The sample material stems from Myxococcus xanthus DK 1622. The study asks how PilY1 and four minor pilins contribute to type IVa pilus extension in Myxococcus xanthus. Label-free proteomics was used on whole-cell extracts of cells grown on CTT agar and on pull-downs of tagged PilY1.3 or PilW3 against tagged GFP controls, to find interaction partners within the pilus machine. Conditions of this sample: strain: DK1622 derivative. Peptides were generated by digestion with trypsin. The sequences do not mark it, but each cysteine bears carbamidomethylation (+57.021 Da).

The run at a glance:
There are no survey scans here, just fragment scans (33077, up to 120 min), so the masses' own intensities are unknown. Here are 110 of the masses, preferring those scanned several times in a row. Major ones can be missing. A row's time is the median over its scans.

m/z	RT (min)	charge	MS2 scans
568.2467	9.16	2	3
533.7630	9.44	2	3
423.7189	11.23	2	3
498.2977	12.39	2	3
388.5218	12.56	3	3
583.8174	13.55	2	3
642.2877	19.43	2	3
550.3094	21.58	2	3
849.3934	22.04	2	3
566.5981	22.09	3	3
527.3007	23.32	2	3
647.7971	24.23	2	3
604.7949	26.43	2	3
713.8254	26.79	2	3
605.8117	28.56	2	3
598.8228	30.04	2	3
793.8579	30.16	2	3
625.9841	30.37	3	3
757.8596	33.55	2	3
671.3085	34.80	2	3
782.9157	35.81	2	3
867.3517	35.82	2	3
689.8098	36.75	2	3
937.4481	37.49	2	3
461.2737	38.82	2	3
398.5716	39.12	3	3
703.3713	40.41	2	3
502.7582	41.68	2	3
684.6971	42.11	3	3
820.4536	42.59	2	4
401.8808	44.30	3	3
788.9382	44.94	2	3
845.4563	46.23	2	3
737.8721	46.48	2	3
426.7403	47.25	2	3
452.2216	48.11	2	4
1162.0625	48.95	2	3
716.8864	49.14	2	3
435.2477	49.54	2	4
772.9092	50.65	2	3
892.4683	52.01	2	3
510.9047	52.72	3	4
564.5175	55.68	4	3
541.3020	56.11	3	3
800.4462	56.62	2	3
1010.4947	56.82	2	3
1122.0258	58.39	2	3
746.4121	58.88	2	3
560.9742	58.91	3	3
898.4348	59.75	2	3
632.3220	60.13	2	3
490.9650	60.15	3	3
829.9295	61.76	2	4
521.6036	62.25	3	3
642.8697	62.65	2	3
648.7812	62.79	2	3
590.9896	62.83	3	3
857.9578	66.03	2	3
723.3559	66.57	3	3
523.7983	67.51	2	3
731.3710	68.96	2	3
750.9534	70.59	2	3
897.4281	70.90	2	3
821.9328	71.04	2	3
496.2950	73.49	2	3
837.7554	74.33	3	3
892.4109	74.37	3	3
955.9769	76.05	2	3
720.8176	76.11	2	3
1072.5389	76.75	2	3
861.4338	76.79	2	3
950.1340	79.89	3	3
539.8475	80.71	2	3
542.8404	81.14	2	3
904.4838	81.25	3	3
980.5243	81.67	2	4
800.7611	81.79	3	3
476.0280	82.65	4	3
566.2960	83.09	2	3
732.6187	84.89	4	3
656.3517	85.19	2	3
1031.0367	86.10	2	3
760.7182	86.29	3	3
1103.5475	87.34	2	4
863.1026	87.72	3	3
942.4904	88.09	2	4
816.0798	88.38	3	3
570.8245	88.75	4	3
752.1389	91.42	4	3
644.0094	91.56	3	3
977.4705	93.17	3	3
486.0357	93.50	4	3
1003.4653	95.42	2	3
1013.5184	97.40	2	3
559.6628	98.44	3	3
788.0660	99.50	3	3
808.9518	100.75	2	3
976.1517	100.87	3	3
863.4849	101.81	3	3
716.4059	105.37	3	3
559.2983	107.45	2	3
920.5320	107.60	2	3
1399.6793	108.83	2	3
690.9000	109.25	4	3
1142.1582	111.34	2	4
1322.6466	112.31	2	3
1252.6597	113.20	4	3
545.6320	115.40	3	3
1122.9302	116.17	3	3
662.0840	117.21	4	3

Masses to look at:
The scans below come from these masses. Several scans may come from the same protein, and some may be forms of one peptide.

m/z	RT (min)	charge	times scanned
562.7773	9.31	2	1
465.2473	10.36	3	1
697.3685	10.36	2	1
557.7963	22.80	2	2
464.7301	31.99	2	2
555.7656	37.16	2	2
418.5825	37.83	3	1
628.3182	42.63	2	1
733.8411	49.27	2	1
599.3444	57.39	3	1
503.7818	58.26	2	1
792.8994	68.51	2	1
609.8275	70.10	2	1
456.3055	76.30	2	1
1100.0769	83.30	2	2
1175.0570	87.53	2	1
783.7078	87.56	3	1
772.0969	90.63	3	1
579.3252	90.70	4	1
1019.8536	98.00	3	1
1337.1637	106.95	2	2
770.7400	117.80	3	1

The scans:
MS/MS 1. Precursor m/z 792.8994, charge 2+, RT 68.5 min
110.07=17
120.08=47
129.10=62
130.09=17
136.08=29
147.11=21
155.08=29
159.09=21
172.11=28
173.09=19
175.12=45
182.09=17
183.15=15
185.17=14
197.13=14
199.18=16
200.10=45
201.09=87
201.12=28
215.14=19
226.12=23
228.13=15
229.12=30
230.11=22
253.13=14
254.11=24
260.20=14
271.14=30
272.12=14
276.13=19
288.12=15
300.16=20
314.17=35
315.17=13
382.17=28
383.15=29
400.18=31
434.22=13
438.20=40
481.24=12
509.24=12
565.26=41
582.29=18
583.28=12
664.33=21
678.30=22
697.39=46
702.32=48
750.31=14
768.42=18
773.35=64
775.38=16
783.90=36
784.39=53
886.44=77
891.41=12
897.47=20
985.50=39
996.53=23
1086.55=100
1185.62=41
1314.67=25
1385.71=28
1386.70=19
Peak assignments:
- 175.12: y1
- 434.22: y4
- 565.26: y5
- 702.32: y6
- 773.35: y7
- 886.44: y8
- 985.50: y9
- 1086.55: y10
- 1185.62: y11
- 1314.67: y12
- 1385.71: y13
- 200.10: b2
- 271.14: b3
- 400.18: b4
- 182.09: b2-H2O
- 253.13: b3-H2O
- 254.11: b3-NH3
- 382.17: b4-H2O
- 383.15: b4-NH3
- 481.24: b5-H2O
- 582.29: b6-H2O
- 583.28: b6-NH3
- 172.11: a2
- 783.90: p-H2O++
- 784.39: p-NH3++
- 173.09: int AE-CO
- 201.09: int AE
- 201.12: int VT
- 229.12: int EV
- 272.12: int AAE
- 300.16: int AEV
- 110.07: immonium H
Proposed peptides:
1. QAAEVTVLAHMAGMR: secure
From: Xaa-Pro aminopeptidase (redG, Q5U9F9)

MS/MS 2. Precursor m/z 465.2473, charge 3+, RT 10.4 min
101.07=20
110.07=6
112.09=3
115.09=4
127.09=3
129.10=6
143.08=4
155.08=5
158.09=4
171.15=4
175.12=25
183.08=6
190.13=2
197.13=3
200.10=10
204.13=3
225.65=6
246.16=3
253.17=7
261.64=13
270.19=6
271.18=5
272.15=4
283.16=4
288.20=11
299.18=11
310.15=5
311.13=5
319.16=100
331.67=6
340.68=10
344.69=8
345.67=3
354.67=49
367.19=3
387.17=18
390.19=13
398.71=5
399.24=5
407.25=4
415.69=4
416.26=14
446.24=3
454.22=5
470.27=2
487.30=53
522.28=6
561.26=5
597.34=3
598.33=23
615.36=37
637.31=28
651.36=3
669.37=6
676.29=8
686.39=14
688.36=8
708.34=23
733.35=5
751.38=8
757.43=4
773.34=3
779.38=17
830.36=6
Peak assignments:
- 175.12: y1
- 288.20: y2
- 416.26: y3
- 487.30: y4
- 615.36: y5
- 686.39: y6
- 757.43: y7
- 270.19: b2
- 407.25: b3
- 204.13: b3++
- 522.28: b4
- 261.64: b4++
- 637.31: b5
- 319.16: b5++
- 708.34: b6
- 354.67: b6++
- 779.38: b7
- 390.19: b7++
- 454.22: b8++
- 158.09: y1-NH3
- 271.18: y2-NH3
- 470.27: y4-NH3
- 598.33: y5-NH3
- 669.37: y6-NH3
- 253.17: b2-NH3
- 127.09: b2-NH3++
- 310.15: b5-H2O++
- 345.67: b6-H2O++
- 751.38: a7
- 115.09: int AA-CO
- 143.08: int AA
- 200.10: int AQ
- 101.07: immonium Q
- 110.07: immonium H
- 112.09: immonium R-NH3
Proposed peptides:
1. LRHDDAAQAQLR: secure
From: Xaa-Pro aminopeptidase (redG, Q5U9F9)
Probable co-eluting peptide: VGPDDAEAR, 2+, precursor 465.22. Ions: y2 246.16, y4 446.24, y5 561.26, y6 676.29, y7 773.34, y8 830.36

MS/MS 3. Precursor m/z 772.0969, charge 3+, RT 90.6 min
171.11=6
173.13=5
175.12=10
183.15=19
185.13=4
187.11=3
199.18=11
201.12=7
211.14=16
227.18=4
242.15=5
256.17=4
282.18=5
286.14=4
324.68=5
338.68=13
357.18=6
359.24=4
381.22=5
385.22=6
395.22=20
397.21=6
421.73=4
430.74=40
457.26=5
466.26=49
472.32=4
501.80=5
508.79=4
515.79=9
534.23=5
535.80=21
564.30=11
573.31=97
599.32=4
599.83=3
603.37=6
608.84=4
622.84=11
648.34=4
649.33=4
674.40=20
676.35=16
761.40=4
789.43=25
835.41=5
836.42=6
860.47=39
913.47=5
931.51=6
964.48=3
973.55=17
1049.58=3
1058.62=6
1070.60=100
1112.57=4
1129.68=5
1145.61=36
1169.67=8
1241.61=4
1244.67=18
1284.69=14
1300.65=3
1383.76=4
Peak assignments:
- 175.12: y1
- 359.24: y3
- 472.32: y4
- 603.37: y5
- 674.40: y6
- 973.55: y9
- 1070.60: y10
- 535.80: y10++
- 1169.67: y11
- 1284.69: y12
- 1383.76: y13
- 385.22: b3
- 676.35: b6
- 338.68: b6++
- 789.43: b7
- 395.22: b7++
- 430.74: b8++
- 931.51: b9
- 466.26: b9++
- 515.79: b10++
- 1145.61: b11
- 573.31: b11++
- 1244.67: b12
- 622.84: b12++
- 421.73: b8-H2O++
- 457.26: b9-H2O++
- 564.30: b11-H2O++
- 913.47: b18-NH3++
- 201.12: a2
- 171.11: int AV
- 183.15: int PL-CO
- 185.13: int LA
- 211.14: int PL
- 242.15: int AAV
- 256.17: int LAA
- 282.18: int PLA
- 286.14: int AVD
- 357.18: int AAVD
- 397.21: int PLAD
Proposed peptides:
1. EVRPGHLAAVDVPLADAMIALR: secure
From: Xaa-Pro aminopeptidase (redG, Q5U9F9)

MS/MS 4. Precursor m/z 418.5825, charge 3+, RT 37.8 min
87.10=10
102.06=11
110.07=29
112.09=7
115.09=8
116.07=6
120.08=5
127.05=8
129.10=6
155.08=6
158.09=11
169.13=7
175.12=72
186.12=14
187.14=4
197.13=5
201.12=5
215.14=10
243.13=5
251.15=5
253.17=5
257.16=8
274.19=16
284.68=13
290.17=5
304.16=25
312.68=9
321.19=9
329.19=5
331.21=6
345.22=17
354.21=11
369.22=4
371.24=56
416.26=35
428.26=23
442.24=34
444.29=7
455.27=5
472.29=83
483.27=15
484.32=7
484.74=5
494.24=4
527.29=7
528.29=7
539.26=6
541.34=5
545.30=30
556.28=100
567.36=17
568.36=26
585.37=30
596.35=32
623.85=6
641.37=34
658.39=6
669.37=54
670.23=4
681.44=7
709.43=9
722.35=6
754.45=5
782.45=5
Peak assignments:
- 175.12: y1
- 274.19: y2
- 345.22: y3
- 416.26: y4
- 545.30: y5
- 658.39: y6
- 329.19: b3
- 483.27: b5
- 596.35: b6
- 709.43: b7
- 455.27: b9++
- 158.09: y1-NH3
- 257.16: y2-NH3
- 527.29: y5-H2O
- 754.45: y7-NH3
- 155.08: b2-H2O
- 290.17: b6-NH3++
- 568.36: a6
- 681.44: a7
- 102.06: immonium E
- 112.09: immonium R-NH3
Proposed peptides:
1. ATRPGILEAAVR: secure
From: Xaa-Pro aminopeptidase (redG, Q5U9F9)

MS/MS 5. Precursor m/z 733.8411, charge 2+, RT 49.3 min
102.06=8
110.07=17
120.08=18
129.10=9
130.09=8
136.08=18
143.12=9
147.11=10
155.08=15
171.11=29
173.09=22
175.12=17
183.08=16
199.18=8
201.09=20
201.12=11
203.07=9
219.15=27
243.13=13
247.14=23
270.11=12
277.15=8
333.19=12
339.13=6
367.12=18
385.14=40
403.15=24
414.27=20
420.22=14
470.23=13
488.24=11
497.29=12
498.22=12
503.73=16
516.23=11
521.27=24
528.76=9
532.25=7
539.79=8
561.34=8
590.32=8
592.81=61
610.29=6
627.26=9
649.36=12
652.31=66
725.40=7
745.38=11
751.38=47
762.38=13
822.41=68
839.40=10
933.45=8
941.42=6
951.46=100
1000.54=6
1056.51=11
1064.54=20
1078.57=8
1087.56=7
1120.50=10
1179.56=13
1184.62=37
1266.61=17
Peak assignments:
- 175.12: y1
- 333.19: y3
- 420.22: y4
- 521.27: y5
- 652.31: y6
- 751.38: y7
- 822.41: y8
- 951.46: y9
- 1064.54: y10
- 1179.56: y11
- 1266.61: y12
- 201.09: b2
- 403.15: b4
- 516.23: b5
- 933.45: y9-H2O
- 183.08: b2-H2O
- 270.11: b3-H2O
- 385.14: b4-H2O
- 498.22: b5-H2O
- 627.26: b6-H2O
- 102.06: a1
- 173.09: a2
- 488.24: a5
- 143.12: int AV-CO
- 171.11: int AV
- 203.07: int SD
- 243.13: int IE
Proposed peptides:
1. EASDIEAVMTSSAR: secure
From: Xaa-Pro aminopeptidase (redG, Q5U9F9)

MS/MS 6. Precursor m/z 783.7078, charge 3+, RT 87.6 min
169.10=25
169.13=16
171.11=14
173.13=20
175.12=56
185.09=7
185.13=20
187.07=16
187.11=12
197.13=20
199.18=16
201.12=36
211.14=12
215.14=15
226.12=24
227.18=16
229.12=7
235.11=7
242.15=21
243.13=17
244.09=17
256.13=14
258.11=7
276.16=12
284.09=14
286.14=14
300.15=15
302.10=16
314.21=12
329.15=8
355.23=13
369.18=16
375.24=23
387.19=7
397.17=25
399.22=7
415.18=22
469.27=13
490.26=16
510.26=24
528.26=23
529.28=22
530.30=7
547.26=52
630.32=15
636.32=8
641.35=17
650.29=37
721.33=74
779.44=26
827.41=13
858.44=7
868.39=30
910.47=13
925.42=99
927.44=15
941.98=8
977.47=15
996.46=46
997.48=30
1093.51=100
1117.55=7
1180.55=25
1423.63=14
Peak assignments:
- 175.12: y1
- 276.16: y2
- 375.24: y3
- 490.26: y4
- 650.29: y5
- 721.33: y6
- 868.39: y7
- 925.42: y8
- 996.46: y9
- 1093.51: y10
- 547.26: y10++
- 1180.55: y11
- 1423.63: y14
- 187.07: b2
- 302.10: b3
- 415.18: b4
- 528.26: b5
- 641.35: b6
- 827.41: b8
- 284.09: b3-H2O
- 397.17: b4-H2O
- 510.26: b5-H2O
- 387.19: a4
- 169.10: int PA
- 173.13: int VT-CO
- 185.09: int SP
- 199.18: int LL-CO
- 201.12: int VT
- 226.12: int PAG
- 227.18: int LL
- 229.12: int DL
- 244.09: int GGE
- 256.13: int SPA
- 286.14: int GDL
- 300.15: int LAD
- 329.15: int DVGG
- 399.22: int GDLL
Proposed peptides:
1. EGDLLLADVGGESPAGFACDVTR: secure
From: Xaa-Pro aminopeptidase (redG, Q5U9F9)
Probable co-eluting peptide: ALGLLTVSDHIITGESLTPQER, 3+, precursor 784.09. Ions: b2 185.13, b3 242.15, b4 355.23, y5 630.32, y10 1117.55

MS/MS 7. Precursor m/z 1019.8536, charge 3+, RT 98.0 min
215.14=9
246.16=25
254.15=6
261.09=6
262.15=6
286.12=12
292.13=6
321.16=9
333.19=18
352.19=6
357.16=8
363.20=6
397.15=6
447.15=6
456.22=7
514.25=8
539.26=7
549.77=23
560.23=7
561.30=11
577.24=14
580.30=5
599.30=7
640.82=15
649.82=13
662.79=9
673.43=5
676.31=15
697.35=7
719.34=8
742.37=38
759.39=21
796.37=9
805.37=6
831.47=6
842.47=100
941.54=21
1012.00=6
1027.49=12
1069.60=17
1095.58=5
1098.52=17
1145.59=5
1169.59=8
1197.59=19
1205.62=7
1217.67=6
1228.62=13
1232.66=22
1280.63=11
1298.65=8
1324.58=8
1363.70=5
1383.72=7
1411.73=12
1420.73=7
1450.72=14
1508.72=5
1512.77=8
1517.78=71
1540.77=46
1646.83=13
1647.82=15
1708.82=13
Peak assignments:
- 246.16: y2
- 561.30: y5
- 842.47: y8
- 941.54: y9
- 1069.60: y10
- 1232.66: y11
- 1363.70: y12
- 1420.73: y13
- 1517.78: y14
- 759.39: y14++
- 1646.83: y15
- 742.37: b6
- 1027.49: b9
- 514.25: b9++
- 1098.52: b10
- 549.77: b10++
- 1197.59: b11
- 599.30: b11++
- 1298.65: b12
- 649.82: b12++
- 1411.73: b13
- 1540.77: b14
- 1280.63: b12-H2O
- 640.82: b12-H2O++
- 1169.59: a11
- 1383.72: a13
- 1512.77: a14
- 215.14: int TI
- 286.12: int PGM
- 292.13: int YQ
- 357.16: int PGMA
- 577.24: int PGMYQ
- 676.31: int PGMYQV
- 1647.82: y15 iso1
Proposed peptides:
1. LDRDLEPGMAVTIEPGMYQVPAILSDAR: secure
From: Xaa-Pro aminopeptidase (redG, Q5U9F9)

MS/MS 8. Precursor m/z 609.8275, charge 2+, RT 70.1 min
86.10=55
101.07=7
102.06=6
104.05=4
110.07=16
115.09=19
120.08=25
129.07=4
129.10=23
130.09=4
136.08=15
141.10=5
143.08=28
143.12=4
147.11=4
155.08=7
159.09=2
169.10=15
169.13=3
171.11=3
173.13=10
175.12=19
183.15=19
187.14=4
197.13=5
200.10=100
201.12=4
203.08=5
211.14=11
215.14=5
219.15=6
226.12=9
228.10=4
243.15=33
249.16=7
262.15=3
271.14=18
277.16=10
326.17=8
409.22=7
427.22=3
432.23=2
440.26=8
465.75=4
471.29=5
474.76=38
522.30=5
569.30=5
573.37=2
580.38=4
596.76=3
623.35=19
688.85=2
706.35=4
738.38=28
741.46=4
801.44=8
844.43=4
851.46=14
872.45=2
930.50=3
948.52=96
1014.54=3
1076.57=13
Peak assignments:
- 175.12: y1
- 262.15: y2
- 409.22: y3
- 522.30: y4
- 623.35: y5
- 738.38: y6
- 851.46: y7
- 948.52: y8
- 474.76: y8++
- 1076.57: y10
- 143.08: b2
- 200.10: b3
- 271.14: b4
- 930.50: y8-H2O
- 465.75: y8-H2O++
- 115.09: a2
- 243.15: a4
- 101.07: int AG-CO
- 129.07: int AG
- 141.10: int AP-CO
- 169.10: int AP
- 183.15: int PL-CO
- 187.14: int TL-CO
- 197.13: int TL-H2O
- 211.14: int PL
- 215.14: int TL
- 226.12: int GAP
- 326.17: int PLD
- 427.22: int PLDT
- 86.10: immonium L/I
- 120.08: immonium F
Proposed peptides:
1. AAGAPLDTLFSR: secure
From: Beta-lactamase (MXAN_1911, Q1DB18)

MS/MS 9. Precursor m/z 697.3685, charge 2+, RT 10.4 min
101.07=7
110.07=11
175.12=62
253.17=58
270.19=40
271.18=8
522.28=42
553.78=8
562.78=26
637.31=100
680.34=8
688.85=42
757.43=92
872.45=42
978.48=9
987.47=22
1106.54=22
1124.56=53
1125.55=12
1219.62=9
The same neutral mass as scan 2, at another charge and at about the same time. Shared peaks include that scan's b2, b4, b5, y1 and y7.
Peak assignments:
- 175.12: y1
- 757.43: y7
- 872.45: y8
- 987.47: y9
- 1124.56: y10
- 562.78: y10++
- 270.19: b2
- 522.28: b4
- 637.31: b5
- 978.48: b9
- 1106.54: b10
- 553.78: b10++
- 1219.62: b11
- 271.18: y2-NH3
- 253.17: b2-NH3
- 688.85: p-NH3++
- 101.07: immonium Q
- 110.07: immonium H
Proposed peptides:
1. LRHDDAAQAQLR: secure
From: Xaa-Pro aminopeptidase (redG, Q5U9F9)

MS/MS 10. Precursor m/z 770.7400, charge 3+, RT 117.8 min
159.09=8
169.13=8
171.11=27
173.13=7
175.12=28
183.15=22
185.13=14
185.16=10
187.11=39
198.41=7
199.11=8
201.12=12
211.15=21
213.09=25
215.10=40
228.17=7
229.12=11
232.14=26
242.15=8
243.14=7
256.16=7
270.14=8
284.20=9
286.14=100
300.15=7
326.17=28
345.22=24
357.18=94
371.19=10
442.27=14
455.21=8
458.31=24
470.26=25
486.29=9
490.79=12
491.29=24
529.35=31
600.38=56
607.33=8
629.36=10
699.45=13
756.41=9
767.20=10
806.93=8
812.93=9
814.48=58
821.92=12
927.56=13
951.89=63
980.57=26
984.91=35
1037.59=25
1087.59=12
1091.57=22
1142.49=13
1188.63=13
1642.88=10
Peak assignments:
- 175.12: y1
- 232.14: y2
- 345.22: y3
- 458.31: y4
- 529.35: y5
- 600.38: y6
- 699.45: y7
- 814.48: y8
- 927.56: y9
- 1087.59: y10
- 1188.63: y11
- 821.92: y15++
- 215.10: b2
- 286.14: b3
- 357.18: b4
- 470.26: b5
- 812.93: y15-H2O++
- 187.11: a2
- 442.27: a5
- 171.11: int VA
- 183.15: int LP-CO
- 185.13: int AL
- 199.11: int PT
- 201.12: int DL-CO
- 211.15: int LP
- 213.09: int PD
- 229.12: int DL
- 242.15: int VAA
- 256.16: int AAL
- 284.20: int LLG
- 326.17: int PDL
Proposed peptides:
1. DVAALPTPDLETCLDVAALLGR: secure
From: Xaa-Pro aminopeptidase (redG, Q5U9F9)

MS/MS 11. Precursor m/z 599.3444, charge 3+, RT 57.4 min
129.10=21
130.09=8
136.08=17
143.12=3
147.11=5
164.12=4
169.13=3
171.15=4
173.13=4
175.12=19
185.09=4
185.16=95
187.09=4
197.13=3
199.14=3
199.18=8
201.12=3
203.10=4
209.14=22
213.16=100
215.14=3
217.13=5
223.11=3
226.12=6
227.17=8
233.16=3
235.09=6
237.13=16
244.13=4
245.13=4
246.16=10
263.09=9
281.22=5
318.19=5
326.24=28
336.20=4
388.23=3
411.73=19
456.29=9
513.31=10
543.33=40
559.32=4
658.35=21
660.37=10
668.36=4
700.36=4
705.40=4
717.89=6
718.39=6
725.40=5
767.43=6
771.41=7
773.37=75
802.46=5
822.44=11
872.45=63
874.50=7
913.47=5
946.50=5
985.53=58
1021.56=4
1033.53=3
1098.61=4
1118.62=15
Peak assignments:
- 175.12: y1
- 246.16: y2
- 559.32: y5
- 660.37: y6
- 874.50: y8
- 1021.56: y9
- 1118.62: y10
- 237.13: b2
- 336.20: b3
- 388.23: b7++
- 318.19: b3-H2O
- 767.43: b14-NH3++
- 209.14: a2
Proposed peptides:
1. HVVVDKPFTITLAEAR: probable
From: Oxidoreductase, Gfo/Idh/MocA family (MXAN_5552, Q1D0Y2)

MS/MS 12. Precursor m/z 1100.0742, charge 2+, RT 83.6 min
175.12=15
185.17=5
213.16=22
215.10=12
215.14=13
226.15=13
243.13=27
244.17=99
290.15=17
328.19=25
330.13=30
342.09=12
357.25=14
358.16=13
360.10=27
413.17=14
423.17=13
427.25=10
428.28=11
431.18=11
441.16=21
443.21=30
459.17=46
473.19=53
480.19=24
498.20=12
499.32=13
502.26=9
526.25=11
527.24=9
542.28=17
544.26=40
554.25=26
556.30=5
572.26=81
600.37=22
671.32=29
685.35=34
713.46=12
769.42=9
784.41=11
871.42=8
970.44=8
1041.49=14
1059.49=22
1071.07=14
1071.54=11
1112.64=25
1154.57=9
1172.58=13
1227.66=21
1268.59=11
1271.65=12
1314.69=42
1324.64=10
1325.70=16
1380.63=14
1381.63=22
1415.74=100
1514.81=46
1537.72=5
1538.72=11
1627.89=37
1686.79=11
Peak assignments:
- 244.17: y2
- 357.25: y3
- 428.28: y4
- 499.32: y5
- 600.37: y6
- 713.46: y7
- 1112.64: y11
- 1227.66: y12
- 1314.69: y13
- 1415.74: y14
- 1514.81: y15
- 1627.89: y16
- 243.13: b2
- 358.16: b3
- 473.19: b4
- 572.26: b5
- 685.35: b6
- 784.41: b7
- 226.15: y2-H2O
- 554.25: b5-H2O
- 215.14: a2
- 544.26: a5
- 185.17: int VL-CO
- 213.16: int VL
- 215.10: int DV
- 328.19: int DVL
- 330.13: int DDV
- 342.09: int EDD-H2O
- 360.10: int EDD
- 427.25: int DVLV
- 443.21: int DDVL
- 459.17: int EDDV
Proposed peptides:
1. IEDDVLVTSDGNEVLTAAIPK: secure
From: Xaa-Pro aminopeptidase (redG, Q5U9F9)

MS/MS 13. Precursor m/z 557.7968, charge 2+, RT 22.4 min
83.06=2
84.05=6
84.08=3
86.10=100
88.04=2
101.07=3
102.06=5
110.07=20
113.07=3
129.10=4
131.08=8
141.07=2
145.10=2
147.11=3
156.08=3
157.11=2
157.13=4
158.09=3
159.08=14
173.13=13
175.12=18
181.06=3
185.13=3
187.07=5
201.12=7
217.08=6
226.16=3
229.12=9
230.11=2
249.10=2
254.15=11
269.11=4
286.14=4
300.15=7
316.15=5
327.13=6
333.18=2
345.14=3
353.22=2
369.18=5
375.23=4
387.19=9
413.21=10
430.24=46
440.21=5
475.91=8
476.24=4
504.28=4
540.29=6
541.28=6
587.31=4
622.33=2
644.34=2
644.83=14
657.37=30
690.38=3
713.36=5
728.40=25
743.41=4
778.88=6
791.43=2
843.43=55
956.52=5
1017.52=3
Peak assignments:
- 175.12: y1
- 333.18: y3
- 430.24: y4
- 657.37: y6
- 728.40: y7
- 843.43: y8
- 956.52: y9
- 159.08: b2
- 387.19: b4
- 157.11: y1-H2O
- 158.09: y1-NH3
- 413.21: y4-NH3
- 540.29: y5-H2O
- 541.28: y5-NH3
- 141.07: b2-H2O
- 254.15: b3-H2O
- 369.18: b4-H2O
- 440.21: b5-H2O
- 131.08: a2
- 173.13: int SI-CO
- 187.07: int DA
- 201.12: int SI
- 229.12: int ID
- 286.14: int DAV
- 300.15: int IDA
- 316.15: int SID
- 84.05: immonium Q-NH3
- 86.10: immonium L/I
- 88.04: immonium D
- 101.07: immonium Q
Proposed peptides:
1. ASIDAVQPGTR: secure
From: Xaa-Pro aminopeptidase (redG, Q5U9F9)

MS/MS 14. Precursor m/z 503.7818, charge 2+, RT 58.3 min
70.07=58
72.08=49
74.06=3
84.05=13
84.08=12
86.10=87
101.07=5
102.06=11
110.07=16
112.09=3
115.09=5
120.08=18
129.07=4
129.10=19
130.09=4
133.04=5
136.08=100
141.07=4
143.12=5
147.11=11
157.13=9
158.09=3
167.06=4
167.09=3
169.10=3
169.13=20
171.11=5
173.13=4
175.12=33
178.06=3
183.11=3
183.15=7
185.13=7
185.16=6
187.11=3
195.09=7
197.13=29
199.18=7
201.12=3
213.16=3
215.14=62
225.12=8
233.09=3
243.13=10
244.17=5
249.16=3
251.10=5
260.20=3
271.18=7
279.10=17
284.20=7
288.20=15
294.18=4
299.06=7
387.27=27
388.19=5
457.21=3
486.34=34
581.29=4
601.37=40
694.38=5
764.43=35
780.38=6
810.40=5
Peak assignments:
- 175.12: y1
- 288.20: y2
- 387.27: y3
- 486.34: y4
- 601.37: y5
- 764.43: y6
- 243.13: b2
- 158.09: y1-NH3
- 271.18: y2-NH3
- 225.12: b2-H2O
- 388.19: b3-H2O
- 102.06: a1
- 215.14: a2
- 185.16: int VL-CO
- 213.16: int VL
- 251.10: int YD-CO
- 279.10: int YD
- 72.08: immonium V
- 84.05: immonium E-H2O
- 86.10: immonium L/I
- 112.09: immonium R-NH3
- 136.08: immonium Y
Proposed peptides:
1. ELYDVVLR: secure
From: Xaa-Pro aminopeptidase (redG, Q5U9F9)

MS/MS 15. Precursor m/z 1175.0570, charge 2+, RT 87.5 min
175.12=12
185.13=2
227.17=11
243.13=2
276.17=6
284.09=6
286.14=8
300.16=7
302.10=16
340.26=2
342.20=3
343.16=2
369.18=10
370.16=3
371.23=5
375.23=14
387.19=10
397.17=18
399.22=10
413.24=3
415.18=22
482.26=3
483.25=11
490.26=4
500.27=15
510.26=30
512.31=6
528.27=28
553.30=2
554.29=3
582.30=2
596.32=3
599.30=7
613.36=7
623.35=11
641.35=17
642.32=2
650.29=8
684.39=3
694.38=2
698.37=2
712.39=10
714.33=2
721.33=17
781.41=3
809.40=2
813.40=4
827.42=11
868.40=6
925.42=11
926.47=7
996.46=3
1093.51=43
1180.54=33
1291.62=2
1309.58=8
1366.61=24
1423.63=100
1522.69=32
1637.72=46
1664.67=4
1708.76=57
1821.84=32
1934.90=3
Same neutral mass as scan 6, at another charge and at about the same time. Recurring here: that scan's y5, y6, y7, y8, y9, y10, y11 and y14.
Peak assignments:
- 175.12: y1
- 276.17: y2
- 375.23: y3
- 490.26: y4
- 650.29: y5
- 721.33: y6
- 868.40: y7
- 925.42: y8
- 996.46: y9
- 1093.51: y10
- 1180.54: y11
- 1309.58: y12
- 1366.61: y13
- 1423.63: y14
- 1522.69: y15
- 1637.72: y16
- 1708.76: y17
- 1821.84: y18
- 302.10: b3
- 415.18: b4
- 528.27: b5
- 641.35: b6
- 712.39: b7
- 827.42: b8
- 284.09: b3-H2O
- 397.17: b4-H2O
- 510.26: b5-H2O
- 623.35: b6-H2O
- 694.38: b7-H2O
- 809.40: b8-H2O
- 387.19: a4
- 500.27: a5
- 613.36: a6
- 684.39: a7
- 185.13: int LA
- 227.17: int LL
- 286.14: int GDL
- 300.16: int LAD
- 340.26: int LLL
- 342.20: int DLL
- 343.16: int ADVG
- 399.22: int GDLL
- 413.24: int LLAD
Proposed peptides:
1. EGDLLLADVGGESPAGFACDVTR: secure
From: Xaa-Pro aminopeptidase (redG, Q5U9F9)

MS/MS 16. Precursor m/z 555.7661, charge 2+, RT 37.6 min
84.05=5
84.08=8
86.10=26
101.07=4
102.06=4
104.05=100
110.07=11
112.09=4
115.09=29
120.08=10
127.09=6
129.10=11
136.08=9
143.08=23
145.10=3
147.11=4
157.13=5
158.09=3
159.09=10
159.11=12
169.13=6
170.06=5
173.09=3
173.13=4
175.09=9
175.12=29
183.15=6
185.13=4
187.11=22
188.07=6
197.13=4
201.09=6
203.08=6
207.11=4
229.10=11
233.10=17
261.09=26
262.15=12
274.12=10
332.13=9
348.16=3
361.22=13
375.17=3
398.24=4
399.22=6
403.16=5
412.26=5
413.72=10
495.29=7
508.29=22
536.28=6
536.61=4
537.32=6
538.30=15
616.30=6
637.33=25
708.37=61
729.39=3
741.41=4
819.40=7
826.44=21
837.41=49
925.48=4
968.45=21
Peak assignments:
- 175.12: y1
- 262.15: y2
- 361.22: y3
- 508.29: y4
- 637.33: y5
- 708.37: y6
- 837.41: y7
- 968.45: y8
- 143.08: b2
- 274.12: b3
- 403.16: b4
- 158.09: y1-NH3
- 819.40: y7-H2O
- 115.09: a2
- 375.17: a4
- 159.11: int VS-CO
- 173.09: int EA-CO
- 175.09: int AM-CO
- 187.11: int VS
- 201.09: int EA
- 203.08: int AM
- 233.10: int ME-CO
- 261.09: int ME
- 332.13: int AME
- 348.16: int AEF
- 84.05: immonium E-H2O
- 102.06: immonium E
- 104.05: immonium M
- 112.09: immonium R-NH3
- 120.08: immonium F
Proposed peptides:
1. AAMEAEFVSR: secure
From: Xaa-Pro aminopeptidase (redG, Q5U9F9)

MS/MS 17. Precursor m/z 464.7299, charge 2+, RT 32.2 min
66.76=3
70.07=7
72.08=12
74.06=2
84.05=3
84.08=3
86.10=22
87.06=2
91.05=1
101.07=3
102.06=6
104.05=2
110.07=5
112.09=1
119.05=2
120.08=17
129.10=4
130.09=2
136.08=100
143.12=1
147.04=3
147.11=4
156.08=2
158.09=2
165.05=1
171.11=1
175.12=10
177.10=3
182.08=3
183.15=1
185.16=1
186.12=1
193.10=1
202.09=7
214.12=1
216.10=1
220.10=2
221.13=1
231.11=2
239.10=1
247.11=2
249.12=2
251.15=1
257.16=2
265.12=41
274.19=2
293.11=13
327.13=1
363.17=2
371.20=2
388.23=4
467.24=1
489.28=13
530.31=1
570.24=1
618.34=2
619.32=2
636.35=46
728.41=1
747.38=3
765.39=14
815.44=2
Peak assignments:
- 175.12: y1
- 274.19: y2
- 388.23: y3
- 489.28: y4
- 636.35: y5
- 765.39: y6
- 293.11: b2
- 158.09: y1-NH3
- 257.16: y2-NH3
- 371.20: y3-NH3
- 618.34: y5-H2O
- 619.32: y5-NH3
- 747.38: y6-H2O
- 265.12: a2
- 186.12: int NV-CO
- 214.12: int NV
- 216.10: int TN
- 221.13: int FT-CO
- 231.11: int FT-H2O
- 249.12: int FT
- 363.17: int FTN
- 72.08: immonium V
- 74.06: immonium T
- 84.05: immonium E-H2O
- 87.06: immonium N
- 102.06: immonium E
- 112.09: immonium R-NH3
- 120.08: immonium F
- 136.08: immonium Y
Proposed peptides:
1. YEFTNVR: secure
From: Putative lipoprotein MlpA (mlpA, P38371)

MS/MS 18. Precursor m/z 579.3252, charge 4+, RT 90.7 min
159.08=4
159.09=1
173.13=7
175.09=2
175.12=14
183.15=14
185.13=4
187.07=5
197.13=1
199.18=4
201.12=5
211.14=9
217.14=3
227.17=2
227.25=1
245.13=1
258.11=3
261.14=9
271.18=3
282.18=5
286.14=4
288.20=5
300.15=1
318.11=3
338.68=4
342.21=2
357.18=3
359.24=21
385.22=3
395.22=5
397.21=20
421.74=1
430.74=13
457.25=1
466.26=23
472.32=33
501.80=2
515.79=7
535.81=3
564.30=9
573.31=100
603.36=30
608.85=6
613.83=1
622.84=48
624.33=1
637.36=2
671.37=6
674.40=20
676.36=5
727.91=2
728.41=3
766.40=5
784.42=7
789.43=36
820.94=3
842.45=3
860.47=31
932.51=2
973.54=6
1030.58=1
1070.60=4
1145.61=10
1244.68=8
Same neutral mass as scan 3, in a different charge state and at about the same time. Recurring here: that scan's y1, y3, y4, y5, y6, y9, y10 and y10++.
Peak assignments:
- 175.12: y1
- 288.20: y2
- 359.24: y3
- 472.32: y4
- 603.36: y5
- 674.40: y6
- 973.54: y9
- 1070.60: y10
- 535.81: y10++
- 385.22: b3
- 676.36: b6
- 338.68: b6++
- 789.43: b7
- 395.22: b7++
- 860.47: b8
- 430.74: b8++
- 466.26: b9++
- 1030.58: b10
- 515.79: b10++
- 1145.61: b11
- 573.31: b11++
- 1244.68: b12
- 622.84: b12++
- 671.37: b13++
- 727.91: b14++
- 820.94: b16++
- 271.18: y2-NH3
- 342.21: y3-NH3
- 261.14: b5-H2O++
- 421.74: b8-H2O++
- 457.25: b9-H2O++
- 564.30: b11-H2O++
- 613.83: b12-H2O++
- 201.12: a2
- 159.08: int AD-CO
- 183.15: int PL-CO
- 185.13: int LA
- 187.07: int AD
- 197.13: int VP
- 211.14: int PL
- 217.14: int MI-CO
- 245.13: int MI
- 258.11: int ADA
- 282.18: int PLA
- 286.14: int AVD
- 300.15: int LAD
- 318.11: int DAM
- 357.18: int AAVD
- 397.21: int PLAD
- 728.41: b14++ iso1
Proposed peptides:
1. EVRPGHLAAVDVPLADAMIALR: secure
From: Xaa-Pro aminopeptidase (redG, Q5U9F9)

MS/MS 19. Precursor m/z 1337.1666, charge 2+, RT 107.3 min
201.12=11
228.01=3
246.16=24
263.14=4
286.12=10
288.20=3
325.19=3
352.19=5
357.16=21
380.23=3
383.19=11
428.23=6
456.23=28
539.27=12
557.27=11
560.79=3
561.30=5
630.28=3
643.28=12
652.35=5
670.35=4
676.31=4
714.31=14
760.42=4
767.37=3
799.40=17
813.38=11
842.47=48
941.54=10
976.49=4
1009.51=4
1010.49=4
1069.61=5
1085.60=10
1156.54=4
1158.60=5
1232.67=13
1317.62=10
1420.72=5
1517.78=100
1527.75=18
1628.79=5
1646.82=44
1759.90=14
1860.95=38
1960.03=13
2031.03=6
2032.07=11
Relative to scan 7, this peptide measures about 384.22 Da lighter. The peaks in common include scan 7's y5, y8, y9, y10, y11, y13, y14 and y15. Moved by the same mass: scan 7's b9 to 643.28 (b6 here), b10 to 714.31 (b7 here), b11 to 813.38 (b8 here), b14 to 1156.54 (b11 here).
Peak assignments:
- 246.16: y2
- 561.30: y5
- 842.47: y8
- 941.54: y9
- 1069.61: y10
- 1232.67: y11
- 1420.72: y13
- 1517.78: y14
- 1646.82: y15
- 1759.90: y16
- 1860.95: y17
- 1960.03: y18
- 2031.03: y19
- 1158.60: y22++
- 643.28: b6
- 714.31: b7
- 813.38: b8
- 1156.54: b11
- 1628.79: y15-H2O
- 1009.51: b10-H2O
- 201.12: a2
- 286.12: int PGM
- 325.19: int QVP
- 357.16: int PGMA
- 456.23: int PGMAV
- 557.27: int PGMAVT
- 676.31: int PGMYQV
Proposed peptides:
1. DLEPGMAVTIEPGMYQVPAILSDAR: secure
From: Xaa-Pro aminopeptidase (redG, Q5U9F9)
Probable co-eluting peptide: SITFPLGDISDPLPEDTDIETELR, 2+, precursor 1337.16. Ions: y2 288.20, y6 760.42, y8 976.49, y11 1317.62, y13 1527.75

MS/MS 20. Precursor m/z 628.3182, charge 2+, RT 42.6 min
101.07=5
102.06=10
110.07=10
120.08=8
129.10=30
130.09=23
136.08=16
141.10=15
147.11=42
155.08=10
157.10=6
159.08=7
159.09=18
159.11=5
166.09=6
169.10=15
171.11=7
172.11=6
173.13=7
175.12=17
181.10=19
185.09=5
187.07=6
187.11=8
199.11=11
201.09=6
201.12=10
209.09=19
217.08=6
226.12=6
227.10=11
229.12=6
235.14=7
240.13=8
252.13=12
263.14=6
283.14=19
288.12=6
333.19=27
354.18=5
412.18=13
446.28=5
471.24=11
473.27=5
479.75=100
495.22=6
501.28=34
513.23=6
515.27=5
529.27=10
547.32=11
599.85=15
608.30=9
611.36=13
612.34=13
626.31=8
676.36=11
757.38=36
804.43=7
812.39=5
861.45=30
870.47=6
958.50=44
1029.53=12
Peak assignments:
- 147.11: y1
- 333.19: y2
- 446.28: y3
- 547.32: y4
- 676.36: y5
- 804.43: y6
- 861.45: y7
- 958.50: y8
- 479.75: y8++
- 1029.53: y9
- 515.27: y9++
- 227.10: b2
- 129.10: y1-H2O
- 130.09: y1-NH3
- 471.24: y8-NH3++
- 209.09: b2-H2O
- 102.06: a1
- 199.11: a2
- 141.10: int PA-CO
- 155.08: int PG
- 169.10: int PA
- 226.12: int APG
- 283.14: int PGQ
- 354.18: int APGQ
- 412.18: int PGQE
- 513.23: int PGQET
- 626.31: int PGQETL
- 101.07: immonium Q
- 159.09: immonium W
Proposed peptides:
1. EPAPGQETLWK: secure
From: Beta-lactamase (MXAN_1911, Q1DB18)

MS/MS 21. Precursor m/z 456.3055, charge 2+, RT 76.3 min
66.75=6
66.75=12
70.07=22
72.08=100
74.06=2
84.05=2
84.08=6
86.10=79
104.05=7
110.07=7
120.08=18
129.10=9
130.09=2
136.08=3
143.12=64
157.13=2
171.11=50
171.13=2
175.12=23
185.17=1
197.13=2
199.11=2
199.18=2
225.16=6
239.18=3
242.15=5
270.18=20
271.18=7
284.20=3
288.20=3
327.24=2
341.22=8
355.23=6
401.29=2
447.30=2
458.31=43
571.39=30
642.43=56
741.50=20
Peak assignments:
- 175.12: y1
- 288.20: y2
- 401.29: y3
- 458.31: y4
- 571.39: y5
- 642.43: y6
- 741.50: y7
- 171.11: b2
- 270.18: b3
- 341.22: b4
- 271.18: y2-NH3
- 143.12: a2
- 447.30: p-H2O++
- 242.15: int ALG
- 284.20: int LVA
- 355.23: int ALGI
- 72.08: immonium V
- 86.10: immonium L/I
Proposed peptides:
1. GLVALGILR: secure
From: Xaa-Pro aminopeptidase (redG, Q5U9F9)

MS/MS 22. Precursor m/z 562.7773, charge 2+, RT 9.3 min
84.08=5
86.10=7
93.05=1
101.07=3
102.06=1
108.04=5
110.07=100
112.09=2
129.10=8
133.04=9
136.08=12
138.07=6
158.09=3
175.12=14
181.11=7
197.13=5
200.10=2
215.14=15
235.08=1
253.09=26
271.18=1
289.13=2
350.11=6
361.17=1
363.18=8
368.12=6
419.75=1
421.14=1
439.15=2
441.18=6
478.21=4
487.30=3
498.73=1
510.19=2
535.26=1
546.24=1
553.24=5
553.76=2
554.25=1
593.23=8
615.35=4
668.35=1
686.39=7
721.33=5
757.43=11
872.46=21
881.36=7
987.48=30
Against scan 2, this peptide measures about 269.18 Da lighter. Shared peaks include scan 2's y1, y4, y5, y6 and y7. Moved by the same mass: scan 2's b4 to 253.09 (b2 here), b5 to 368.12 (b3 here), b6 to 439.15 (b4 here), b7 to 510.19 (b5 here).
Peak assignments:
- 175.12: y1
- 487.30: y4
- 615.35: y5
- 686.39: y6
- 757.43: y7
- 872.46: y8
- 987.48: y9
- 253.09: b2
- 368.12: b3
- 439.15: b4
- 510.19: b5
- 158.09: y1-NH3
- 271.18: y2-NH3
- 235.08: b2-H2O
- 350.11: b3-H2O
- 421.14: b4-H2O
- 200.10: int AQ
- 86.10: immonium L/I
- 101.07: immonium Q
- 110.07: immonium H
- 112.09: immonium R-NH3
Proposed peptides:
1. HDDAAQAQLR: secure
From: Xaa-Pro aminopeptidase (redG, Q5U9F9)

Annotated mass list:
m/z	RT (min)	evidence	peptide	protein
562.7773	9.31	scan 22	HDDAAQAQLR	redG
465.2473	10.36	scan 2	LRHDDAAQAQLR	redG
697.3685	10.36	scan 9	LRHDDAAQAQLR	redG
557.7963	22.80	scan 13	ASIDAVQPGTR	redG
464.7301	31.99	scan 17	YEFTNVR	mlpA
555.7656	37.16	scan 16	AAMEAEFVSR	redG
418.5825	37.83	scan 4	ATRPGILEAAVR	redG
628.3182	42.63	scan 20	EPAPGQETLWK	Beta-lactamase (Q1DB18)
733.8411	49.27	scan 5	EASDIEAVMTSSAR	redG
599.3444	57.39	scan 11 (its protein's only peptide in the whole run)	HVVVDKPFTITLAEAR	Oxidoreductase, Gfo/Idh/MocA family (Q1D0Y2) (rests on one peptide)
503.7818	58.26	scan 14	ELYDVVLR	redG
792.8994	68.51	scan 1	QAAEVTVLAHMAGMR	redG
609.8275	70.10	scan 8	AAGAPLDTLFSR	Beta-lactamase (Q1DB18)
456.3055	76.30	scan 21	GLVALGILR	redG
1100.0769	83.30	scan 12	IEDDVLVTSDGNEVLTAAIPK	redG
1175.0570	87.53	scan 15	EGDLLLADVGGESPAGFACDVTR	redG
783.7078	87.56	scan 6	EGDLLLADVGGESPAGFACDVTR	redG
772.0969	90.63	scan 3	EVRPGHLAAVDVPLADAMIALR	redG
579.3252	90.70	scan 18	EVRPGHLAAVDVPLADAMIALR	redG
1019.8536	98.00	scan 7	LDRDLEPGMAVTIEPGMYQVPAILSDAR	redG
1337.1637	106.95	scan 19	DLEPGMAVTIEPGMYQVPAILSDAR	redG
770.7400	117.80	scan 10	DVAALPTPDLETCLDVAALLGR	redG

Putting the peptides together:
- Scans 1, 2, 3, 4, 5, 6, 7, 9, 10, 12, 13, 14, 15, 16, 18, 19, 21 and 22: 15 peptides of Xaa-Pro aminopeptidase (redG, Q5U9F9). These scans cover residues 119-211, 239-261, 275-282, 286-296, 311-319, 376-403 and 428-462 of its 467 residues.
- Scans 8 and 20: 2 peptides of Beta-lactamase (MXAN_1911, Q1DB18). These scans cover residues 176-187 and 221-231 of its 393 residues.